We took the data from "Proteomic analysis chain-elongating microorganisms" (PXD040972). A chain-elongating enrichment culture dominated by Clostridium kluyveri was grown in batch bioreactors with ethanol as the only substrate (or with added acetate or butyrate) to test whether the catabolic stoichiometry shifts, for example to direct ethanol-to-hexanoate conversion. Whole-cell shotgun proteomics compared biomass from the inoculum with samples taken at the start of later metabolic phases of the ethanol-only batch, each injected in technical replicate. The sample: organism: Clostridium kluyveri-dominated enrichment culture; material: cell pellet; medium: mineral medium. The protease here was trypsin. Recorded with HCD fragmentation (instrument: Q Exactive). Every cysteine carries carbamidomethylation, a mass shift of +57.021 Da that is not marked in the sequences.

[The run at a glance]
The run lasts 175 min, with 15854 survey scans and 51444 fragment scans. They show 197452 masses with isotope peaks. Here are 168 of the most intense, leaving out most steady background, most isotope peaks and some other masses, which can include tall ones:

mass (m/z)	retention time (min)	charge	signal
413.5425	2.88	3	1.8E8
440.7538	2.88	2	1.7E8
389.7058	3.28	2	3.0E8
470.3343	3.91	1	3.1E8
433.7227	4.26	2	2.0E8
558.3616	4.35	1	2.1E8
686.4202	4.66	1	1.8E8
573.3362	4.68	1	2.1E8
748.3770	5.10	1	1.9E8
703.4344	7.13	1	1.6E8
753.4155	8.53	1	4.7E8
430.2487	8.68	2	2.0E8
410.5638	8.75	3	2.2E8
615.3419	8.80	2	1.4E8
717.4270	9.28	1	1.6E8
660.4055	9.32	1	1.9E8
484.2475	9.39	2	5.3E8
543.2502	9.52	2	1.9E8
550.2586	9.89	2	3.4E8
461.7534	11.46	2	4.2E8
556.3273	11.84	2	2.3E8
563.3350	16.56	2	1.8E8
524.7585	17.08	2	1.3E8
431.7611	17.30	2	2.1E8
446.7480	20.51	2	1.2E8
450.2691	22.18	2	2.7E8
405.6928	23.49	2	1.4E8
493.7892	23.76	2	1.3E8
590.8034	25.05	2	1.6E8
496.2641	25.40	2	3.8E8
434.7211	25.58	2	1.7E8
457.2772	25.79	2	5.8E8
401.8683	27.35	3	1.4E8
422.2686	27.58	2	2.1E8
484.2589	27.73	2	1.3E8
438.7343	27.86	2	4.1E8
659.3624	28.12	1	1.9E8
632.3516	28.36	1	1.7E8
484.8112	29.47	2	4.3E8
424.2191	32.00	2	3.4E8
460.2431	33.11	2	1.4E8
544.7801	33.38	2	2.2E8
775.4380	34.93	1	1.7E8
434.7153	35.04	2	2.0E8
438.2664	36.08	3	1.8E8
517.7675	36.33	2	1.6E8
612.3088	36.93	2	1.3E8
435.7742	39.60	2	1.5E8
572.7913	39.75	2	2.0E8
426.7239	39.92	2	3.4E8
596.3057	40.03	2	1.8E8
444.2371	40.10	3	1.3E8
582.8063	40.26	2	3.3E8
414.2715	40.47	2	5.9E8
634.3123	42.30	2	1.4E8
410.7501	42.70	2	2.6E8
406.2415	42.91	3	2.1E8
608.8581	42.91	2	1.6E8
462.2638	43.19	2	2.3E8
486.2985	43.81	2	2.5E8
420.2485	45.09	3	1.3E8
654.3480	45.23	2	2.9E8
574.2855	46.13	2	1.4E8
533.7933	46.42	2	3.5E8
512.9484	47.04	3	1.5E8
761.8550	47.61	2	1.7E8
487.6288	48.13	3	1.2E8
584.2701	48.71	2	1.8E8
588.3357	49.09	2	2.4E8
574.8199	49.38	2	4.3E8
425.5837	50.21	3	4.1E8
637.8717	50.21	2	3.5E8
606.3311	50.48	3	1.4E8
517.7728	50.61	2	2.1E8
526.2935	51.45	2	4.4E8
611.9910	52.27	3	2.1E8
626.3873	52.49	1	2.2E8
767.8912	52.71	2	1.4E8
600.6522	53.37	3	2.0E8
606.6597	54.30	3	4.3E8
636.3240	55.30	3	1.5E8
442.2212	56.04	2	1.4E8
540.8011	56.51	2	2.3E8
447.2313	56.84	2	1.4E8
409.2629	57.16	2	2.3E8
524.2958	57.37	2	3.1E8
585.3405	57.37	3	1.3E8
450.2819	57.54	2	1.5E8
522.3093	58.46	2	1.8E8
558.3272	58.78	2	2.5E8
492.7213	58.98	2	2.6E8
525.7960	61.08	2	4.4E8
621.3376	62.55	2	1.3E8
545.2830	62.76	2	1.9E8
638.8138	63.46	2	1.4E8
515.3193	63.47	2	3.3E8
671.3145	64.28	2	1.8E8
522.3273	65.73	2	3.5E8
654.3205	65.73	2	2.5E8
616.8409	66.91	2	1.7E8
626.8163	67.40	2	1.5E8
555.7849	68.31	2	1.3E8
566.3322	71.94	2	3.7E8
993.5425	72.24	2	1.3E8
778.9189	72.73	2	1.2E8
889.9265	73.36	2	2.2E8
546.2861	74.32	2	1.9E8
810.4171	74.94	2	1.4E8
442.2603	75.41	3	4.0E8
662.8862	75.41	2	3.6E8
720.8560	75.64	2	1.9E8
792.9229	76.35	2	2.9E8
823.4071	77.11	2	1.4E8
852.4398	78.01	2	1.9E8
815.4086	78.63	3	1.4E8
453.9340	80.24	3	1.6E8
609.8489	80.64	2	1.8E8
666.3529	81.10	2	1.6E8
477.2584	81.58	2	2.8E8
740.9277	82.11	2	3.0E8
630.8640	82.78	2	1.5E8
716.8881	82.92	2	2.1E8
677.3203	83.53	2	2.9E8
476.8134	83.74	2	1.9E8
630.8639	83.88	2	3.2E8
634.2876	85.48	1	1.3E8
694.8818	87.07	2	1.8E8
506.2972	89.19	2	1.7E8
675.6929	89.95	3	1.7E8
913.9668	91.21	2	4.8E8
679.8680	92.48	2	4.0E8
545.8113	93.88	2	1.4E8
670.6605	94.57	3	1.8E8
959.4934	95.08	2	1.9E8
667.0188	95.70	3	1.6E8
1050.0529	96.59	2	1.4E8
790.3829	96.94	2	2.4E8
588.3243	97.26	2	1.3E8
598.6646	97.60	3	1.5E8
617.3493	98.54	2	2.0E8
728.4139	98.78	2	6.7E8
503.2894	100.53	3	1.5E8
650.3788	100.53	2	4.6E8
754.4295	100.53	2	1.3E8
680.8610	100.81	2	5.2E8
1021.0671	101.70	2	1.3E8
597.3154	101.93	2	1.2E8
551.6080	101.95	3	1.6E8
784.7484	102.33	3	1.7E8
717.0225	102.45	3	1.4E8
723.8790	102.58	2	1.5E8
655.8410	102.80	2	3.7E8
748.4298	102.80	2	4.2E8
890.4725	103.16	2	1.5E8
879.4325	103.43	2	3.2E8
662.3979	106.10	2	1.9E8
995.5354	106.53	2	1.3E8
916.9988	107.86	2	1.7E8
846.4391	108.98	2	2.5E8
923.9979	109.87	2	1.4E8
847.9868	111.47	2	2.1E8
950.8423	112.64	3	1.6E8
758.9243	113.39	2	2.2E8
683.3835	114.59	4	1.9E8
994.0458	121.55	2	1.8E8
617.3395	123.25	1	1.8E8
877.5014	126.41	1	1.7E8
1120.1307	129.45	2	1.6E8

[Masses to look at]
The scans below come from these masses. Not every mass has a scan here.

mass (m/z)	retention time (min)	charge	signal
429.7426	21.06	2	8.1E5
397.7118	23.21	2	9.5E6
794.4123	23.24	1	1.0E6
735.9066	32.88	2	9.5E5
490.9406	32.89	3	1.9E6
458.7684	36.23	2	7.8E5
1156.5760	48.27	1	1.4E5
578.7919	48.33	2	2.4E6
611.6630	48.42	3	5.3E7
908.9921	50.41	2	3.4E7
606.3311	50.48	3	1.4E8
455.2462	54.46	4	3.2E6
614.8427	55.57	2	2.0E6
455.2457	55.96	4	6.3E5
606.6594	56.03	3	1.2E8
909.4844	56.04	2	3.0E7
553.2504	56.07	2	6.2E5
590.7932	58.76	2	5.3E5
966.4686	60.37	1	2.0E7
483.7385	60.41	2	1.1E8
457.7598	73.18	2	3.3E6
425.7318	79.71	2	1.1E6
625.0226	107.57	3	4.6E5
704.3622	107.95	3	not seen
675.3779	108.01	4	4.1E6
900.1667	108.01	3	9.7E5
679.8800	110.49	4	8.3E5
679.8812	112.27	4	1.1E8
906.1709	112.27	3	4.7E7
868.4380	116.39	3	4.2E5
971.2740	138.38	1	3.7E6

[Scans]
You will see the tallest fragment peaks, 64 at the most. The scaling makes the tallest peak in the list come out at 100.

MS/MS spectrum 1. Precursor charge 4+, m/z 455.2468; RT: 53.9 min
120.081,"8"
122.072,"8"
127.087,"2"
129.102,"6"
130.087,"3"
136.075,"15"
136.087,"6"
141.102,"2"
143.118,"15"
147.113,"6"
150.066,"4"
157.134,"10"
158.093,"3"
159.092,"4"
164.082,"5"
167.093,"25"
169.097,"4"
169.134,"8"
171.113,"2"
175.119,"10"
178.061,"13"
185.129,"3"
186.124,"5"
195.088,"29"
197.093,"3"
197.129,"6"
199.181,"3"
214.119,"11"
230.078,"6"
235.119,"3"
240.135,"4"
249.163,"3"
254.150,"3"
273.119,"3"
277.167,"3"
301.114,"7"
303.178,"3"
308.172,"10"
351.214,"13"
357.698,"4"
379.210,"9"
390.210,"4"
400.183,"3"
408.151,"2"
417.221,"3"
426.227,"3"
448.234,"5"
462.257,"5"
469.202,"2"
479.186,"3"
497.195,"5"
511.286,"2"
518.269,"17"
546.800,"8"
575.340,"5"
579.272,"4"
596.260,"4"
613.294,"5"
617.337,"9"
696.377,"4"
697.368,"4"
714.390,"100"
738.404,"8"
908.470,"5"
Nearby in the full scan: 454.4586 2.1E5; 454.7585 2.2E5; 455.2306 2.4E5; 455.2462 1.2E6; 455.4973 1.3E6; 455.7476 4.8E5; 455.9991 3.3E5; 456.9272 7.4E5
Sequence: VNVN[Deamidated]GGAIALGHPVGASGAR
Match confidence: likely
Alternatives: n/a
Fragment matches:
- 175.119: y1
- 303.178: y3
- 390.210: y4
- 518.269: y6
- 617.337: y7
- 714.390: y8
- 357.698: y8^2
- 426.227: y9^2
- 908.470: y10
- 511.286: y11^2
- 546.800: y12^2
- 214.119: b2
- 613.294: b7
- 158.093: y1-17
- 696.377: y8-18
- 697.368: y8-17
- 417.221: y9-18^2
- 197.093: b2-17
- 186.124: a2
- 143.118: int. LG-28
- 157.134: int. AI-28
- 167.093: int. GH-28
- 169.134: int. PV-28
- 171.113: int. LG
- 185.129: int. AI
- 195.088: int. GH
- 197.129: int. PV
- 230.078: int. N[Deamidated]GG
- 235.119: int. HP
- 254.150: int. PVG
- 273.119: int. GASG
- 301.114: int. N[Deamidated]GGA
- 308.172: int. LGH
- 379.210: int. ALGH

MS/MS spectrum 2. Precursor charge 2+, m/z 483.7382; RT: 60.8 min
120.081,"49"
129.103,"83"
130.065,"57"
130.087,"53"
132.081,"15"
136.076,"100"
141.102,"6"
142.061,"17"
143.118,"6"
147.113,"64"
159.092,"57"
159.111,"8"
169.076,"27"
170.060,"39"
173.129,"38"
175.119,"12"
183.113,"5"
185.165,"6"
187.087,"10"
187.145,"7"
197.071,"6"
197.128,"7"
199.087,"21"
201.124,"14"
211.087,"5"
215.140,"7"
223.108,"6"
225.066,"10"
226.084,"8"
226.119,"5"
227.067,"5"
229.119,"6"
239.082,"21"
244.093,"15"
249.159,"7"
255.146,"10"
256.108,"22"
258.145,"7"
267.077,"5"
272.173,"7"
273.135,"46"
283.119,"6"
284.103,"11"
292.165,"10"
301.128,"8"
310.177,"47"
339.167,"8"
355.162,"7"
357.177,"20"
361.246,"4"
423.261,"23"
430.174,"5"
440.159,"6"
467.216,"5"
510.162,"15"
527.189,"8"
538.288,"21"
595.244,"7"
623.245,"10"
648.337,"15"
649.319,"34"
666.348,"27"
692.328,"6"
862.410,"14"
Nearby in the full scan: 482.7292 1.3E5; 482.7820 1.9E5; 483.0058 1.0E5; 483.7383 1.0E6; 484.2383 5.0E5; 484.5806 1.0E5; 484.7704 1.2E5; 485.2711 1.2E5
Sequence: NWQDLYK
Match confidence: confident
Alternatives: n/a
Fragment matches:
- 147.113: y1
- 310.177: y2
- 423.261: y3
- 538.288: y4
- 666.348: y5
- 301.128: b2
- 129.103: y1-18
- 130.087: y1-17
- 292.165: y2-18
- 648.337: y5-18
- 649.319: y5-17
- 283.119: b2-18
- 284.103: b2-17
- 527.189: b4-17
- 273.135: a2
- 201.124: int. DL-28
- 229.119: int. DL
- 244.093: int. QD
- 357.177: int. QDL
- 430.174: int. WQD
- 136.076: imm. Y
- 159.092: imm. W

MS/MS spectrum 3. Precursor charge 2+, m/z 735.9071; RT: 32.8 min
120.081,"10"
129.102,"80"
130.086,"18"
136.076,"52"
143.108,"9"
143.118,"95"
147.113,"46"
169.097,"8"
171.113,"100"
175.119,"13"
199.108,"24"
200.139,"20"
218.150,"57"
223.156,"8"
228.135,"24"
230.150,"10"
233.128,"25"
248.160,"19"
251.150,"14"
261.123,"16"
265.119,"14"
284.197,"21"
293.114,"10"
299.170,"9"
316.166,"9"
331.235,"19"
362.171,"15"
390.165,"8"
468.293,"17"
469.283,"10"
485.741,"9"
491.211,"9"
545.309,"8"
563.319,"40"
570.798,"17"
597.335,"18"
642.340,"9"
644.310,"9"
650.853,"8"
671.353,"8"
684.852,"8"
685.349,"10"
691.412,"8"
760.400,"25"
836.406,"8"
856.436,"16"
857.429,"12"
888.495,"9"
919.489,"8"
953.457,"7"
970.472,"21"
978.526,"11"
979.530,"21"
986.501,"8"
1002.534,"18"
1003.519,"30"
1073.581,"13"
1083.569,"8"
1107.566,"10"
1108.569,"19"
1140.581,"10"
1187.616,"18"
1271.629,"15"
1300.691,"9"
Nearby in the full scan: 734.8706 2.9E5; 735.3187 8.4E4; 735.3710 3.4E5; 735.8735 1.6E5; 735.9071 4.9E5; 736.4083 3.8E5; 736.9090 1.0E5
Sequence: VLQQNKYEHIAK
Match confidence: confident
Alternatives: n/a
Fragment matches:
- 147.113: y1
- 218.150: y2
- 331.235: y3
- 468.293: y4
- 597.335: y5
- 760.400: y6
- 888.495: y7
- 1002.534: y8
- 1003.519: b8
- 1140.581: b9
- 570.798: b9^2
- 129.102: y1-18
- 130.086: y1-17
- 200.139: y2-18
- 986.501: b8-17
- 136.076: imm. Y

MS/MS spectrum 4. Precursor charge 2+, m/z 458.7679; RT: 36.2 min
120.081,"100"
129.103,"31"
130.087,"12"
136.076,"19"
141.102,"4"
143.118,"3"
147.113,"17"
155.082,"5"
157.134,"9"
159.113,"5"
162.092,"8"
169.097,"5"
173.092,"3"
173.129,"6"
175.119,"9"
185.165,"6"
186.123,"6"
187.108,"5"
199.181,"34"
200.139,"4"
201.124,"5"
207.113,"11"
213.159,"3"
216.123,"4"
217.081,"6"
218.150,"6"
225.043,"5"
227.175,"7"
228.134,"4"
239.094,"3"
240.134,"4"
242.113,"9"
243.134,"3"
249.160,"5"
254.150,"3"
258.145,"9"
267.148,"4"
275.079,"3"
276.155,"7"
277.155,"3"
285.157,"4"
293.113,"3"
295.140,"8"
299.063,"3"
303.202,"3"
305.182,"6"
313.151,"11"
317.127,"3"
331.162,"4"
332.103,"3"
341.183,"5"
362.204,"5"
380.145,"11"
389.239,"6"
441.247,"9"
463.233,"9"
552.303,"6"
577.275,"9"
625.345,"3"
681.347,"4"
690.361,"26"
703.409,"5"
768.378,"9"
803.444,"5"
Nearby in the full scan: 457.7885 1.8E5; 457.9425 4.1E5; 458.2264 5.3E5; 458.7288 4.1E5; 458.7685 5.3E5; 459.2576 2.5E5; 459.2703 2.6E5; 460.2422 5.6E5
Sequence: LIINCGVK
Match confidence: probable
Alternatives: n/a
Fragment matches:
- 147.113: y1
- 303.202: y3
- 463.233: y4
- 577.275: y5
- 690.361: y6
- 803.444: y7
- 227.175: b2
- 129.103: y1-18
- 130.087: y1-17
- 199.181: a2
- 317.127: int. CGV
- 332.103: int. NCG

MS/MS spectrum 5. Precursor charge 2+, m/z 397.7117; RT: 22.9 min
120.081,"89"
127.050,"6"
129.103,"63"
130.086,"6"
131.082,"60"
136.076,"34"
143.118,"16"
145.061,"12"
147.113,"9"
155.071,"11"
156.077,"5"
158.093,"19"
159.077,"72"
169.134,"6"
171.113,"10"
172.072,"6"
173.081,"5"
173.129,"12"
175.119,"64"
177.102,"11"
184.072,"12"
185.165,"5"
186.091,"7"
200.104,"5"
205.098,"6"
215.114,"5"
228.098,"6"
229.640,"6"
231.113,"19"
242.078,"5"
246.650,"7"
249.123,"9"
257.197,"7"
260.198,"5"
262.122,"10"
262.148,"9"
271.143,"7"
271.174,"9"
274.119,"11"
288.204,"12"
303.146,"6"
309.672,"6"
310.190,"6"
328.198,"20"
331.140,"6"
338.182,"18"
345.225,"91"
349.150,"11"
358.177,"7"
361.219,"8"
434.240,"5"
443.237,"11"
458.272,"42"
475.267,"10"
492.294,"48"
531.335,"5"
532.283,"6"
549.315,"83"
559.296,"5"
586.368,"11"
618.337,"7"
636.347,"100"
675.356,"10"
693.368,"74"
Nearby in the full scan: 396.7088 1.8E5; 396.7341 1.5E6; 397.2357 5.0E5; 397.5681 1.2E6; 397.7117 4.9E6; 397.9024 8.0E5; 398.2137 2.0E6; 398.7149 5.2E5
Sequence: TGSGFGIR
Match confidence: confident
Alternatives: n/a
Fragment matches:
- 175.119: y1
- 288.204: y2
- 345.225: y3
- 492.294: y4
- 246.650: y4^2
- 549.315: y5
- 636.347: y6
- 693.368: y7
- 159.077: b2
- 158.093: y1-17
- 271.174: y2-17
- 328.198: y3-17
- 475.267: y4-17
- 532.283: y5-17
- 618.337: y6-18
- 309.672: y6-18^2
- 675.356: y7-18
- 338.182: y7-18^2
- 228.098: b3-18
- 131.082: a2
- 127.050: int. GS-18
- 143.118: int. GI-28
- 145.061: int. GS
- 171.113: int. GI
- 177.102: int. GF-28
- 205.098: int. GF
- 349.150: int. GSGF
- 120.081: imm. F

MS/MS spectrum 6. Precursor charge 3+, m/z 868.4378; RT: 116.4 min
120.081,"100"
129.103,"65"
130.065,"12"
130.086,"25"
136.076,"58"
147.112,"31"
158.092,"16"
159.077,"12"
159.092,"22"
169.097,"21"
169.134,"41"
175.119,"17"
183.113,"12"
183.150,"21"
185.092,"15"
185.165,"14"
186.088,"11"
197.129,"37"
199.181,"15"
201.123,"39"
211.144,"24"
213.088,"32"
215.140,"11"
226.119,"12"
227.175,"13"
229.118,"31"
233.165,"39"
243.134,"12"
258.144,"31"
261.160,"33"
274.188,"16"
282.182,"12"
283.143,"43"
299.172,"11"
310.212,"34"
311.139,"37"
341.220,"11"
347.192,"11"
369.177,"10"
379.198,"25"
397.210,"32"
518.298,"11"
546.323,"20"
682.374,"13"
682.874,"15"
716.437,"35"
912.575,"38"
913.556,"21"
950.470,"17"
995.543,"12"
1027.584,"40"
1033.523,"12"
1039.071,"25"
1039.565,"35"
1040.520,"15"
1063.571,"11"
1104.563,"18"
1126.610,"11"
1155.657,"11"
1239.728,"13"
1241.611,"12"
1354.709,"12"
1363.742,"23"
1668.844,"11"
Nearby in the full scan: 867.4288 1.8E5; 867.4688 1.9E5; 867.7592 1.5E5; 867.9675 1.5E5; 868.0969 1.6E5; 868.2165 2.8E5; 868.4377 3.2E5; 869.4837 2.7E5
Sequence: YFIVNALECEPLLQSDKYLMR via the M+1 peak
Match confidence: possible
Alternatives: YFIVN[Deamidated]ALECEPLLQSDKYLMR [unlikely]
The extra dalton could be deamidation or an isotope peak.
Fragment matches (best match):
- 175.119: y1
- 1040.520: y8
- 1363.742: y11
- 682.374: y11^2
- 311.139: b2
- 158.092: y1-17
- 347.192: y5-17^2
- 283.143: a2
- 299.172: int. NAL
- 120.081: imm. F
- 136.076: imm. Y
- 682.874: y11^2 13C

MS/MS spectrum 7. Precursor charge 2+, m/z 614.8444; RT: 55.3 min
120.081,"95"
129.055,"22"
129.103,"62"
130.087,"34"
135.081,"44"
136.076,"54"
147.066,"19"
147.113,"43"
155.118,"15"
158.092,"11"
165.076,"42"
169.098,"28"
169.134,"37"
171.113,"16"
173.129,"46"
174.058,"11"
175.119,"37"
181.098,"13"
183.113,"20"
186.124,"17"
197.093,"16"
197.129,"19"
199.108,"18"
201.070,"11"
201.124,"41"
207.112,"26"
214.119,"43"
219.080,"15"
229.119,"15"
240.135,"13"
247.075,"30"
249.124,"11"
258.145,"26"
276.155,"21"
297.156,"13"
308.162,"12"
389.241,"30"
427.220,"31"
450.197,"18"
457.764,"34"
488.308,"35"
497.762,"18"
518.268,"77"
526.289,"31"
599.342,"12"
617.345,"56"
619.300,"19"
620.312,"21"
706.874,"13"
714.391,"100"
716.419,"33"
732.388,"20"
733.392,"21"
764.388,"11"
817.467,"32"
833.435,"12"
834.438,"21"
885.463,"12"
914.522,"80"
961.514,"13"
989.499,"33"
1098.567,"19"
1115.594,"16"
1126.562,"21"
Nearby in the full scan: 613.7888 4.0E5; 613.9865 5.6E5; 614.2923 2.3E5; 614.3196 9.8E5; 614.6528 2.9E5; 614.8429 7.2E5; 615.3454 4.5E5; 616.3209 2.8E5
Sequence: LSNPTVEVLEK
Match confidence: confident
Alternatives: n/a
Fragment matches:
- 147.113: y1
- 276.155: y2
- 389.241: y3
- 488.308: y4
- 617.345: y5
- 716.419: y6
- 817.467: y7
- 914.522: y8
- 457.764: y8^2
- 1115.594: y10
- 201.124: b2
- 129.103: y1-18
- 130.087: y1-17
- 258.145: y2-18
- 599.342: y5-18
- 1098.567: y10-17
- 183.113: b2-18
- 297.156: b3-18
- 173.129: a2
- 427.220: int. PTVE
- 526.289: int. PTVEV

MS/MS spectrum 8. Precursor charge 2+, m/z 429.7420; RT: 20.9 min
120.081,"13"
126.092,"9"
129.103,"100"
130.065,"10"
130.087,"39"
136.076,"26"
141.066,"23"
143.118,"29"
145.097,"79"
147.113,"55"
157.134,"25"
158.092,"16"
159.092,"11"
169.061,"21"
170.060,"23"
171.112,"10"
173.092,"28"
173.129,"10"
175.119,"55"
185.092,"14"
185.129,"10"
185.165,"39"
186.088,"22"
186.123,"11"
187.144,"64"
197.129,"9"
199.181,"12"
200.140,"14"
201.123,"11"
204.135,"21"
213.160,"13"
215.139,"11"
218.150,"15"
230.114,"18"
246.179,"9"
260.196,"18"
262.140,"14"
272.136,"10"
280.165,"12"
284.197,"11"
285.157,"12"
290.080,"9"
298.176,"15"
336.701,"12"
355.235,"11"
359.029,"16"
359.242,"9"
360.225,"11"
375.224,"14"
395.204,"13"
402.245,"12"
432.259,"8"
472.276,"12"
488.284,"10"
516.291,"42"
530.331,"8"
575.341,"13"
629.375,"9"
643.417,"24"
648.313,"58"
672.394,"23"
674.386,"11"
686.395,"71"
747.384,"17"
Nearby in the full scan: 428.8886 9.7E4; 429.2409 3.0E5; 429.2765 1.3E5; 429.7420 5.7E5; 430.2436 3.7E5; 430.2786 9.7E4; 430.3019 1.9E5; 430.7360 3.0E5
Sequence: TAGININR
Match confidence: confident
Alternatives: n/a
Fragment matches:
- 175.119: y1
- 402.245: y3
- 516.291: y4
- 629.375: y5
- 686.395: y6
- 173.092: b2
- 230.114: b3
- 158.092: y1-17
- 272.136: y2-17
- 145.097: a2
- 285.157: int. GIN

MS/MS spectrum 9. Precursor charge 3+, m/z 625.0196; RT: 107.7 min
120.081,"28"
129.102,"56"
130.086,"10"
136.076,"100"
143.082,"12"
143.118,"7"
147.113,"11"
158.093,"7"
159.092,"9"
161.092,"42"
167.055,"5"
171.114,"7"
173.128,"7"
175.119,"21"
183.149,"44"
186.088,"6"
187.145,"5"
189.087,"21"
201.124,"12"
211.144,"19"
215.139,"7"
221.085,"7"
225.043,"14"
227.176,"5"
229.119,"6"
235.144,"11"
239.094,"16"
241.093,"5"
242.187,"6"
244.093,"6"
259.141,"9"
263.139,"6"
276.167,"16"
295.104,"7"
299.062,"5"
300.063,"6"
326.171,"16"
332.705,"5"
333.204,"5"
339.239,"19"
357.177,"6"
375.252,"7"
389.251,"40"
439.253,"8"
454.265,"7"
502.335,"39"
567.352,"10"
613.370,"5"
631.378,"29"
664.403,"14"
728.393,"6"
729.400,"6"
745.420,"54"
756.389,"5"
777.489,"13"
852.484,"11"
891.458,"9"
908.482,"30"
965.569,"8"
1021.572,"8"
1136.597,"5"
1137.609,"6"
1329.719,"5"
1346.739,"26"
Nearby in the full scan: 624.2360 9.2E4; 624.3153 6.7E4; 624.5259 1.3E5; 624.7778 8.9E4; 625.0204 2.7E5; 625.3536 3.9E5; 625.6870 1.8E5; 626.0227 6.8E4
Sequence: TSPIKPLDIYNELLTR
Match confidence: confident
Alternatives: n/a
Fragment matches:
- 175.119: y1
- 276.167: y2
- 389.251: y3
- 502.335: y4
- 631.378: y5
- 745.420: y6
- 908.482: y7
- 1021.572: y8
- 1136.597: y9
- 1346.739: y11
- 189.087: b2
- 852.484: b8
- 965.569: b9
- 158.093: y1-17
- 259.141: y2-17
- 613.370: y5-18
- 728.393: y6-17
- 891.458: y7-17
- 1329.719: y11-17
- 729.400: y12-17^2
- 161.092: a2
- 183.149: int. PI-28
- 187.145: int. LT-28
- 201.124: int. LD-28
- 211.144: int. PI
- 215.139: int. LT
- 227.176: int. LL
- 229.119: int. LD
- 242.187: int. IK
- 244.093: int. NE
- 326.171: int. PLD
- 339.239: int. PIK
- 357.177: int. NEL
- 439.253: int. PLDI
- 454.265: int. KPLD
- 664.403: int. PIKPLD
- 136.076: imm. Y
- 1137.609: y9 13C

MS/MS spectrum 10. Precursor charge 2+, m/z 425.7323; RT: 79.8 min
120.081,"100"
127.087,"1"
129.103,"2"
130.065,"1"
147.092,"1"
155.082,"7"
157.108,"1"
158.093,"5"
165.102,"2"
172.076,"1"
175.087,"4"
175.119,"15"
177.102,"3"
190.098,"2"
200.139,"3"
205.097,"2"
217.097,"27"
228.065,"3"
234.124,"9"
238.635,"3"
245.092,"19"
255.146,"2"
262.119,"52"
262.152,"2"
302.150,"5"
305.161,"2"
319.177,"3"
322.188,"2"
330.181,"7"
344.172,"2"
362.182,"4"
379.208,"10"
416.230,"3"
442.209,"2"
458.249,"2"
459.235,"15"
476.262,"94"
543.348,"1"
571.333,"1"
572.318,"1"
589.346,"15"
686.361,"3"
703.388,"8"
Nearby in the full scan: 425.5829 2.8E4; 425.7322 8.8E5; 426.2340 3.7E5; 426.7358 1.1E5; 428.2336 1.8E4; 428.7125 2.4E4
Sequence: FNIPGFR
Match confidence: confident
Alternatives: n/a
Fragment matches:
- 175.119: y1
- 322.188: y2
- 379.208: y3
- 476.262: y4
- 238.635: y4^2
- 589.346: y5
- 703.388: y6
- 262.119: b2
- 157.108: y1-18
- 158.093: y1-17
- 305.161: y2-17
- 362.182: y3-17
- 458.249: y4-18
- 459.235: y4-17
- 572.318: y5-17
- 686.361: y6-17
- 245.092: b2-17
- 234.124: a2
- 127.087: int. PG-28
- 155.082: int. PG
- 177.102: int. GF-28
- 205.097: int. GF
- 302.150: int. PGF
- 120.081: imm. F

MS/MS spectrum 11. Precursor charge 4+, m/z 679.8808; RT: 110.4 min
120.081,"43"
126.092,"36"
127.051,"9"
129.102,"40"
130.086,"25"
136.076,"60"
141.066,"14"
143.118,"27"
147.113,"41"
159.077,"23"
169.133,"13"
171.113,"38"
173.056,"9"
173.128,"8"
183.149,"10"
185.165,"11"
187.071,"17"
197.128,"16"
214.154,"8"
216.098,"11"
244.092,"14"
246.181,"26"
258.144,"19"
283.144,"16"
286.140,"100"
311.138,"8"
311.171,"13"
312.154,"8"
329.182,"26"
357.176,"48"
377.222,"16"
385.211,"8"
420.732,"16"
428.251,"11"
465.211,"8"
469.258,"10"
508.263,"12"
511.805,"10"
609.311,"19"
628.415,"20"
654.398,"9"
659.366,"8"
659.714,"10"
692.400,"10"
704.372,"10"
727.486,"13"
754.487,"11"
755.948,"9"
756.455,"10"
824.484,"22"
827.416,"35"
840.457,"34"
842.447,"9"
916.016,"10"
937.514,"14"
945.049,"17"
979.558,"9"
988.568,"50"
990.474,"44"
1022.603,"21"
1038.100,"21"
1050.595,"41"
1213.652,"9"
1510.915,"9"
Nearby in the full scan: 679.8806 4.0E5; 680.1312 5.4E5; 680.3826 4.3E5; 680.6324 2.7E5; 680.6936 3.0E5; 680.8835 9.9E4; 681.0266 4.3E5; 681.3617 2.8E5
Sequence: LGDADGLVSGAIHTTGDLLRPGLQIVK
Match confidence: probable
Alternatives: n/a
Fragment matches:
- 147.113: y1
- 246.181: y2
- 754.487: y7
- 1510.915: y14
- 755.948: y14^2
- 824.484: y15^2
- 945.049: y18^2
- 988.568: y19^2
- 1038.100: y20^2
- 692.400: y20^3
- 171.113: b2
- 286.140: b3
- 357.176: b4
- 129.102: y1-18
- 130.086: y1-17
- 979.558: y19-18^2
- 143.118: a2
- 258.144: a3
- 329.182: a4
- 216.098: int. SGA
- 244.092: int. GDA
- 385.211: int. DGLV
- 756.455: y14^2 13C

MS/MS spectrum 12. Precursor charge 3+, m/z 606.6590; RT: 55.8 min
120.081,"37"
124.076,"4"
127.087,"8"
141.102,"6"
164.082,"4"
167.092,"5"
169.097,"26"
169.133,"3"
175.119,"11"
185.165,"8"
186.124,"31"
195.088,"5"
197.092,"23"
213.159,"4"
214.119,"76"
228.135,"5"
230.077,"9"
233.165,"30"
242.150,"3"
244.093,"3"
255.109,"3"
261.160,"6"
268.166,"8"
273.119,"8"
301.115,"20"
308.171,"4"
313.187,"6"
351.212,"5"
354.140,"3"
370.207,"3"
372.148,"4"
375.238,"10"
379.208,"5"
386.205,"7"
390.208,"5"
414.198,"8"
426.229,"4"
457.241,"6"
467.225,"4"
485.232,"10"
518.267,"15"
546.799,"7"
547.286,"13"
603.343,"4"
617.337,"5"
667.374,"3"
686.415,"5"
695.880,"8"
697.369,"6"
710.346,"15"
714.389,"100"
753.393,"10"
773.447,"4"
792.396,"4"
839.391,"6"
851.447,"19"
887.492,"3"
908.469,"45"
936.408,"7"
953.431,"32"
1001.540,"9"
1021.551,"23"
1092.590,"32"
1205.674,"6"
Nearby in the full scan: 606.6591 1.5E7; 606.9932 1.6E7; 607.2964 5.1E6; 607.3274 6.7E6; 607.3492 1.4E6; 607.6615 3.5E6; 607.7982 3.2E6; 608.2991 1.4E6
Sequence: VNVN[Deamidated]GGAIALGHPVGASGAR
Match confidence: confident
Alternatives: n/a
Fragment matches:
- 175.119: y1
- 390.208: y4
- 518.267: y6
- 617.337: y7
- 714.389: y8
- 851.447: y9
- 426.229: y9^2
- 908.469: y10
- 1021.551: y11
- 1092.590: y12
- 546.799: y12^2
- 1205.674: y13
- 603.343: y13^2
- 667.374: y15^2
- 695.880: y16^2
- 753.393: y17^2
- 214.119: b2
- 313.187: b3
- 485.232: b5
- 697.369: y8-17
- 197.092: b2-17
- 467.225: b5-18
- 186.124: a2
- 457.241: a5
- 167.092: int. GH-28
- 195.088: int. GH
- 228.135: int. VGA
- 230.077: int. N[Deamidated]GG
- 242.150: int. GAI
- 273.119: int. GASG
- 301.115: int. N[Deamidated]GGA
- 308.171: int. LGH
- 379.208: int. ALGH

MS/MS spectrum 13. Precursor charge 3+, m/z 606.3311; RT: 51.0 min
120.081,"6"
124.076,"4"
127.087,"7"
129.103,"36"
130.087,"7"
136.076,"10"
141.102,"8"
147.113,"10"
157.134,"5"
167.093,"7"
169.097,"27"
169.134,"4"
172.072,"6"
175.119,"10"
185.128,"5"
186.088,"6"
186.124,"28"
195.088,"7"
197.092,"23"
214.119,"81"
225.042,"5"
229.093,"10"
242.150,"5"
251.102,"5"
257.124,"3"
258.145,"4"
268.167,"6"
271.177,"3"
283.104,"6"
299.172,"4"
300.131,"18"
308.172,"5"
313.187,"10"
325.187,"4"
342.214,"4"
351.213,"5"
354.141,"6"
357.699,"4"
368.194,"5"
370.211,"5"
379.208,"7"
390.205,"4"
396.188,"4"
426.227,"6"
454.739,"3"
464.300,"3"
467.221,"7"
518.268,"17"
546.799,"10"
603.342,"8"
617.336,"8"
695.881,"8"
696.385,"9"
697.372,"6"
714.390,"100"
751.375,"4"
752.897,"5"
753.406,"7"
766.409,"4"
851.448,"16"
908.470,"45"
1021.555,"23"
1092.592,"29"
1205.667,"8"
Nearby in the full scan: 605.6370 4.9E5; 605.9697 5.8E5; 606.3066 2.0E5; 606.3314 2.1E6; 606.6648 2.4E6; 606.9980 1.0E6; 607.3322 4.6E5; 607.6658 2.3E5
Relative to scan 12, the neutral mass is about 0.98 Da lighter. Recurring here: that scan's y9^2, y10, y11, y12, y12^2, y13, y13^2 and y16^2. Moved by the same mass, divided by the ion's charge: that scan's y17^2 to 752.897.
Sequence: VNVNGGAIALGHPVGASGAR
Match confidence: confident
Alternatives: n/a
Fragment matches:
- 175.119: y1
- 390.205: y4
- 518.268: y6
- 617.336: y7
- 714.390: y8
- 357.699: y8^2
- 851.448: y9
- 426.227: y9^2
- 908.470: y10
- 454.739: y10^2
- 1021.555: y11
- 1092.592: y12
- 546.799: y12^2
- 1205.667: y13
- 603.342: y13^2
- 695.881: y16^2
- 752.897: y17^2
- 214.119: b2
- 313.187: b3
- 696.385: y8-18
- 197.092: b2-17
- 467.221: b5-17
- 186.124: a2
- 157.134: int. AI-28
- 167.093: int. GH-28
- 172.072: int. NG
- 185.128: int. AI
- 186.088: int. GGA
- 195.088: int. GH
- 229.093: int. NGG
- 242.150: int. GAI
- 299.172: int. GGAI
- 300.131: int. NGGA
- 308.172: int. LGH
- 325.187: int. PVGA
- 379.208: int. ALGH
- 753.406: y17^2 13C

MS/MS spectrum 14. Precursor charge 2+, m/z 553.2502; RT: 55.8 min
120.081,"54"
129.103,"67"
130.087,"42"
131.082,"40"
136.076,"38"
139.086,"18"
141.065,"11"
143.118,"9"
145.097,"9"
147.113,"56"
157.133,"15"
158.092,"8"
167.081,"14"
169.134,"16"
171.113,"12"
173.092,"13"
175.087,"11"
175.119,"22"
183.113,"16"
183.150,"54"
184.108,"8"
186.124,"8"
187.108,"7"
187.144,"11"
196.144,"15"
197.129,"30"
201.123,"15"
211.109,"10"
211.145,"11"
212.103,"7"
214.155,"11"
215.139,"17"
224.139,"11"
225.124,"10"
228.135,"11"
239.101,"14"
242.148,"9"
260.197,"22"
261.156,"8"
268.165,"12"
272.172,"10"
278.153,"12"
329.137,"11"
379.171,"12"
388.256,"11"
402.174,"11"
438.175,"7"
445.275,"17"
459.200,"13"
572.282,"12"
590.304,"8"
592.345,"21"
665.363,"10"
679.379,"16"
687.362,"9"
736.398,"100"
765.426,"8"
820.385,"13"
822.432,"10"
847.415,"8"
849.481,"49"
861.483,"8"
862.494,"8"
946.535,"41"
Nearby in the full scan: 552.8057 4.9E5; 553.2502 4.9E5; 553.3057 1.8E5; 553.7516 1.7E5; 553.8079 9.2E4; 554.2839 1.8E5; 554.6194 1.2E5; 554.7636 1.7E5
Sequence: none found

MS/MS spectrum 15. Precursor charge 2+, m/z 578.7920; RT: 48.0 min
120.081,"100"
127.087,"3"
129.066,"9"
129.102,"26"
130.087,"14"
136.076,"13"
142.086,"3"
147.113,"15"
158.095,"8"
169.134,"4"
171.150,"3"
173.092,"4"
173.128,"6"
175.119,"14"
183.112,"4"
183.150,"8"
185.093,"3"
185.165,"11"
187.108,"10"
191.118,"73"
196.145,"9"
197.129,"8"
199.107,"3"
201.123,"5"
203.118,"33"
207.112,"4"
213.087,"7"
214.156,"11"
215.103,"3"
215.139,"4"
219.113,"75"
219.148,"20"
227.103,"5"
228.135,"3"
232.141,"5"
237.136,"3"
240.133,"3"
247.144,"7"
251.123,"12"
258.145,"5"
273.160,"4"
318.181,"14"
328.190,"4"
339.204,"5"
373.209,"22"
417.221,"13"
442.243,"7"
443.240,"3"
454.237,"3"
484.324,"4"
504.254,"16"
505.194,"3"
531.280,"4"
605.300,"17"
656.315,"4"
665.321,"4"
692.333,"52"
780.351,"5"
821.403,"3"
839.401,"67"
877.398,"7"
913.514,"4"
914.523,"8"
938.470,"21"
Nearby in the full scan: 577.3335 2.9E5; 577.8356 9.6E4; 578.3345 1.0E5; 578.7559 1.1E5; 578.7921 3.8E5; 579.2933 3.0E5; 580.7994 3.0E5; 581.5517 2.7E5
Sequence: AFVFSTSGQGR
Match confidence: confident
Alternatives: n/a
Fragment matches:
- 175.119: y1
- 232.141: y2
- 417.221: y4
- 504.254: y5
- 605.300: y6
- 692.333: y7
- 839.401: y8
- 938.470: y9
- 219.113: b2
- 318.181: b3
- 191.118: a2
- 219.148: int. FV-28
- 247.144: int. FV
- 120.081: imm. F

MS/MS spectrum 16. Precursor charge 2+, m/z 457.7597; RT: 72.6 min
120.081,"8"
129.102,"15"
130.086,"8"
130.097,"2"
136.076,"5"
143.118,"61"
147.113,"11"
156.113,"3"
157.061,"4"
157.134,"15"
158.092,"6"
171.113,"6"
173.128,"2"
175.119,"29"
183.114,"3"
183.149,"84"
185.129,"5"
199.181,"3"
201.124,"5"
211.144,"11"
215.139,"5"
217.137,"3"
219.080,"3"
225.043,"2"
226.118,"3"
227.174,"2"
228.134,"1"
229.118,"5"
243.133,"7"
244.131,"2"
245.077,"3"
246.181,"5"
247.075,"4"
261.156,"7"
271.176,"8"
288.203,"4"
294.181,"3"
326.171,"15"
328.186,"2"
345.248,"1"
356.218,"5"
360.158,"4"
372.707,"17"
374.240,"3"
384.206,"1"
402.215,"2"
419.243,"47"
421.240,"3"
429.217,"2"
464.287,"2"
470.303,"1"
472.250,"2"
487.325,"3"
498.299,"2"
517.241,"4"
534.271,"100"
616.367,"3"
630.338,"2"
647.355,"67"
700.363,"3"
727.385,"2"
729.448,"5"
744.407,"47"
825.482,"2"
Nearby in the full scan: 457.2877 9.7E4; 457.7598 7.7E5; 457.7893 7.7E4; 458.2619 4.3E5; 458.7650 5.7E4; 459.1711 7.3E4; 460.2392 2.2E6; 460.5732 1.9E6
Sequence: GIPIDMLR
Match confidence: confident
Alternatives: n/a
Fragment matches:
- 175.119: y1
- 288.203: y2
- 419.243: y3
- 534.271: y4
- 647.355: y5
- 744.407: y6
- 372.707: y6^2
- 171.113: b2
- 158.092: y1-17
- 271.176: y2-17
- 402.215: y3-17
- 517.241: y4-17
- 727.385: y6-17
- 143.118: a2
- 183.149: int. IP-28
- 201.124: int. ID-28
- 211.144: int. IP
- 219.080: int. DM-28
- 229.118: int. ID
- 247.075: int. DM
- 326.171: int. PID
- 360.158: int. IDM

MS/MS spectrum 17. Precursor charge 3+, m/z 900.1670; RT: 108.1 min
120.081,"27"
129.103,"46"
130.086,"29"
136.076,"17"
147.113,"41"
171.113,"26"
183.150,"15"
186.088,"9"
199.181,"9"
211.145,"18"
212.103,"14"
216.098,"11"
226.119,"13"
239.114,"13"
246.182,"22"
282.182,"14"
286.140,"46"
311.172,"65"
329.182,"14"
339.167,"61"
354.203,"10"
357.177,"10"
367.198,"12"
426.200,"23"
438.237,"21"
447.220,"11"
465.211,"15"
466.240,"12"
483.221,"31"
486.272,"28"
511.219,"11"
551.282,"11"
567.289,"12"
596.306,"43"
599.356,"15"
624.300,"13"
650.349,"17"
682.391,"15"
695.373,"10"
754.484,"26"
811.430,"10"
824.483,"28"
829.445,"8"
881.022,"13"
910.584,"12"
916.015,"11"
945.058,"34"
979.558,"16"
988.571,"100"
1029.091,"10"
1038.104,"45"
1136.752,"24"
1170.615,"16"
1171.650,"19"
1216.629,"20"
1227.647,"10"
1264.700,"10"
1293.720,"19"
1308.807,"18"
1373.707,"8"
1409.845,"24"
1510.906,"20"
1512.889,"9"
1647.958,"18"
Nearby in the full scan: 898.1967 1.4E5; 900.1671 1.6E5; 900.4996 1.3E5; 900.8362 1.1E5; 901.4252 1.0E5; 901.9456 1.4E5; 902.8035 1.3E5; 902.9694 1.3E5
Relative to scan 11, this peptide measures about 18.01 Da lighter. Recurring here: that scan's y1, y2, y7, y14, y15^2, y18^2, y19^2 and y20^2.
Sequence: LGDAD[Dehydrated]GLVSGAIHTTGDLLRPGLQIVK
Match confidence: probable
Alternatives: n/a
Fragment matches:
- 147.113: y1
- 246.182: y2
- 754.484: y7
- 910.584: y8
- 1136.752: y10
- 1308.807: y12
- 1409.845: y13
- 1510.906: y14
- 1647.958: y15
- 824.483: y15^2
- 881.022: y16^2
- 945.058: y18^2
- 988.571: y19^2
- 1038.104: y20^2
- 1264.700: y25^2
- 171.113: b2
- 286.140: b3
- 357.177: b4
- 511.219: b6
- 624.300: b7
- 1170.615: b24^2
- 129.103: y1-18
- 130.086: y1-17
- 979.558: y19-18^2
- 1029.091: y20-18^2
- 339.167: b4-18
- 329.182: a4
- 483.221: a6
- 596.306: a7
- 216.098: int. SGA
- 239.114: int. HT
- 367.198: int. D[Dehydrated]GLV

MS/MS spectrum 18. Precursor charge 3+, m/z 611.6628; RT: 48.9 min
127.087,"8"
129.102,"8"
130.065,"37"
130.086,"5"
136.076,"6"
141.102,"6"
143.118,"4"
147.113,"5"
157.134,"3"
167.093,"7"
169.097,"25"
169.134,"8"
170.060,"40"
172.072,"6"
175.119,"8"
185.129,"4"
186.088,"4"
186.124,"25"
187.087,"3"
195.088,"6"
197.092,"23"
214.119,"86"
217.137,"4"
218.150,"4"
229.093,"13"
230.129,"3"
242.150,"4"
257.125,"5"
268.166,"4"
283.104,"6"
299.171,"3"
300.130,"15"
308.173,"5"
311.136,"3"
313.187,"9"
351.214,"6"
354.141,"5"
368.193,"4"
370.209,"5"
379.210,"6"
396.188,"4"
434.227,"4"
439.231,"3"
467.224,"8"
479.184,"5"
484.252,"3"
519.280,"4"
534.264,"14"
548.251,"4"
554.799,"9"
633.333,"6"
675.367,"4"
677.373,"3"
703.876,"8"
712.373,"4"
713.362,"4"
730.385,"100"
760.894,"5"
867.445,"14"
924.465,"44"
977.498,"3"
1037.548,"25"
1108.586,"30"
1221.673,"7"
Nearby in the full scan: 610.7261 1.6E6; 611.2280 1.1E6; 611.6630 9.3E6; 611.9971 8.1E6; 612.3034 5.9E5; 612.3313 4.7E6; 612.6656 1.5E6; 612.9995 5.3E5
Sequence: no reliable match

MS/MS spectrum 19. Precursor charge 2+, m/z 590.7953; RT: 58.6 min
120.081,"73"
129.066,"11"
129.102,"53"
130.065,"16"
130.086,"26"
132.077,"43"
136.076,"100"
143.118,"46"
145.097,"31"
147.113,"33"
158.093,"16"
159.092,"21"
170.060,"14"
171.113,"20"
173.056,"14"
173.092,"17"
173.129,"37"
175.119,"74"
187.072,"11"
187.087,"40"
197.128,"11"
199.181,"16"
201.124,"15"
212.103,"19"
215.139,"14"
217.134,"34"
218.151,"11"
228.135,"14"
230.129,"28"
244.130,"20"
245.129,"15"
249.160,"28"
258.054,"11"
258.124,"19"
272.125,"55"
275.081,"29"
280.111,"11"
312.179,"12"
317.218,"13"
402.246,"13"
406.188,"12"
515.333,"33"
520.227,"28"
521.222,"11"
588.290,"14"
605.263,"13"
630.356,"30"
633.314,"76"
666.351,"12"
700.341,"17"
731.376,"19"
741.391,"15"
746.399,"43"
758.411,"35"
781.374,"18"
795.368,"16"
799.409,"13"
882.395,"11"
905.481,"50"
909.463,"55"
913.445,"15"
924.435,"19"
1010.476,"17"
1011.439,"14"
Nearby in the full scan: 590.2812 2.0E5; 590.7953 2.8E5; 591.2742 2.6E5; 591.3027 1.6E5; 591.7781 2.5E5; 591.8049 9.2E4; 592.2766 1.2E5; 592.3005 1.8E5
Sequence: DGVYIINCAR
Match confidence: probable
Alternatives: n/a
Fragment matches:
- 175.119: y1
- 406.188: y3
- 520.227: y4
- 633.314: y5
- 746.399: y6
- 909.463: y7
- 173.056: b2
- 272.125: b3
- 158.093: y1-17
- 244.130: a3
- 136.076: imm. Y

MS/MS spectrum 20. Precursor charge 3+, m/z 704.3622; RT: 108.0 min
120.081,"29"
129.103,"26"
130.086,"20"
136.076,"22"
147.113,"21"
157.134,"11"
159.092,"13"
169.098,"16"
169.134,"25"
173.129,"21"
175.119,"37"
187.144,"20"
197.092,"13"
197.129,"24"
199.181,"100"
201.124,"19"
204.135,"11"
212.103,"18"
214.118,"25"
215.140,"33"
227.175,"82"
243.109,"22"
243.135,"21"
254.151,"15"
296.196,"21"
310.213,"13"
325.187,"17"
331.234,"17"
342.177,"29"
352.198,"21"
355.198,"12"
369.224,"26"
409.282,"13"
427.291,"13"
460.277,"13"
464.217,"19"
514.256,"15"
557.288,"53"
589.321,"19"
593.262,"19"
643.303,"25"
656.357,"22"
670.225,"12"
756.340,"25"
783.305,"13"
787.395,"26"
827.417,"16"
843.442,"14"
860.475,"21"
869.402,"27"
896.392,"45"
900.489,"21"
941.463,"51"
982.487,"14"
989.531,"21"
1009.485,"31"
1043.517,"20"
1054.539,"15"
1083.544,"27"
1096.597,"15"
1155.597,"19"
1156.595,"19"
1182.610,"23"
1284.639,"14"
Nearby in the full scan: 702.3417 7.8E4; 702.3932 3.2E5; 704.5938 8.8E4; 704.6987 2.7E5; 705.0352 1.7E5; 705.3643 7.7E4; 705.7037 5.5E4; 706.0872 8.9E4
Sequence: ILCEHENILEGTIEELAK
Match confidence: confident
Alternatives: n/a
Fragment matches:
- 147.113: y1
- 331.234: y3
- 460.277: y4
- 589.321: y5
- 860.475: y8
- 989.531: y9
- 227.175: b2
- 896.392: b7
- 1009.485: b8
- 129.103: y1-18
- 130.086: y1-17
- 201.124: y2-17
- 843.442: y8-17
- 656.357: y12-18^2
- 199.181: a2

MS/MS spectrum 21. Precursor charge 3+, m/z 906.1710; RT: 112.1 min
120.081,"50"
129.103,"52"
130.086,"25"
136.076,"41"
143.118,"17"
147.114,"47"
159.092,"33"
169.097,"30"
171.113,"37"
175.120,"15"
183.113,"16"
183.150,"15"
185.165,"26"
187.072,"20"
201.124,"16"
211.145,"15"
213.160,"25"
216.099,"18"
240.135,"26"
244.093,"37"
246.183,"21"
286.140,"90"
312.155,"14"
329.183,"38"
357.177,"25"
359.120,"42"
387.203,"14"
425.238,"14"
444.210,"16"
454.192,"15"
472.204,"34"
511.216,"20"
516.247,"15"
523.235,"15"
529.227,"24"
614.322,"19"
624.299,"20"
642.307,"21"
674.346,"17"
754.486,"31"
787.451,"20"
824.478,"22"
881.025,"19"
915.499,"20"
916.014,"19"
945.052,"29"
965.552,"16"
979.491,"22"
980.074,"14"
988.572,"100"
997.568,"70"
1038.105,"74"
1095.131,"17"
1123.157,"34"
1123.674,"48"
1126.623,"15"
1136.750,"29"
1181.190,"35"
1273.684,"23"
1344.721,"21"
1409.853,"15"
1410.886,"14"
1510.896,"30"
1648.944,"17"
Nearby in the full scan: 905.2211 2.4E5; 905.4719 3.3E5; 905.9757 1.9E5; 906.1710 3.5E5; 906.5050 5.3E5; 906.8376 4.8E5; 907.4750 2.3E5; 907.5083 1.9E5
Same neutral mass as scan 11, at another charge, but 2 min later. Recurring here: that scan's y1, y2, y7, y14, y15^2, y18^2, y19^2 and y20^2.
Sequence: LGDADGLVSGAIHTTGDLLRPGLQIVK
Match confidence: confident
Alternatives: n/a
Fragment matches:
- 147.114: y1
- 246.183: y2
- 754.486: y7
- 1136.750: y10
- 1409.853: y13
- 1510.896: y14
- 824.478: y15^2
- 881.025: y16^2
- 945.052: y18^2
- 988.572: y19^2
- 1038.105: y20^2
- 1123.157: y22^2
- 171.113: b2
- 286.140: b3
- 357.177: b4
- 472.204: b5
- 529.227: b6
- 642.307: b7
- 129.103: y1-18
- 130.086: y1-17
- 454.192: b5-18
- 511.216: b6-18
- 624.299: b7-18
- 143.118: a2
- 329.183: a4
- 444.210: a5
- 185.165: int. LV-28
- 187.072: int. DA
- 213.160: int. LV
- 216.099: int. SGA
- 244.093: int. GDA
- 359.120: int. GDAD

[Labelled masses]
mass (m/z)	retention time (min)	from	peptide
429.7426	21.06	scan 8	TAGININR
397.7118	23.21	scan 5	TGSGFGIR
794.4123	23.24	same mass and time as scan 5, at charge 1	TGSGFGIR
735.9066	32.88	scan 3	VLQQNKYEHIAK
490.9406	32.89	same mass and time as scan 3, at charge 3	VLQQNKYEHIAK
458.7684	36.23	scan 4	LIINCGVK
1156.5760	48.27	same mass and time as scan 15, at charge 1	AFVFSTSGQGR
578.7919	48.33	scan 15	AFVFSTSGQGR
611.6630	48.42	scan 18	unknown
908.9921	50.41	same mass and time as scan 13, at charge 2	VNVNGGAIALGHPVGASGAR
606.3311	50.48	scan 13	VNVNGGAIALGHPVGASGAR
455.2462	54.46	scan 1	VNVN[Deamidated]GGAIALGHPVGASGAR (uncertain)
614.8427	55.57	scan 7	LSNPTVEVLEK
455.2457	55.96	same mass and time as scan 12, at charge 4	VNVN[Deamidated]GGAIALGHPVGASGAR
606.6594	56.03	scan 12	VNVN[Deamidated]GGAIALGHPVGASGAR
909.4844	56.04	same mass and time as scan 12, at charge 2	VNVN[Deamidated]GGAIALGHPVGASGAR
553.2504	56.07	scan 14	unknown
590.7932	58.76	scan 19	DGVYIINCAR
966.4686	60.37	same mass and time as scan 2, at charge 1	NWQDLYK
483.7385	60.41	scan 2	NWQDLYK
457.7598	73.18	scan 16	GIPIDMLR
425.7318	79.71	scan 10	FNIPGFR
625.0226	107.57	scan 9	TSPIKPLDIYNELLTR
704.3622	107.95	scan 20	ILCEHENILEGTIEELAK
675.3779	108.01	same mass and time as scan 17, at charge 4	LGDAD[Dehydrated]GLVSGAIHTTGDLLRPGLQIVK
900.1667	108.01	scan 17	LGDAD[Dehydrated]GLVSGAIHTTGDLLRPGLQIVK
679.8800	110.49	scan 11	LGDADGLVSGAIHTTGDLLRPGLQIVK
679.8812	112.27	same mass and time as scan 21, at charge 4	LGDADGLVSGAIHTTGDLLRPGLQIVK
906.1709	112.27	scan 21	LGDADGLVSGAIHTTGDLLRPGLQIVK
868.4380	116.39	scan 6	YFIVNALECEPLLQSDKYLMR via the M+1 peak (only a guess)
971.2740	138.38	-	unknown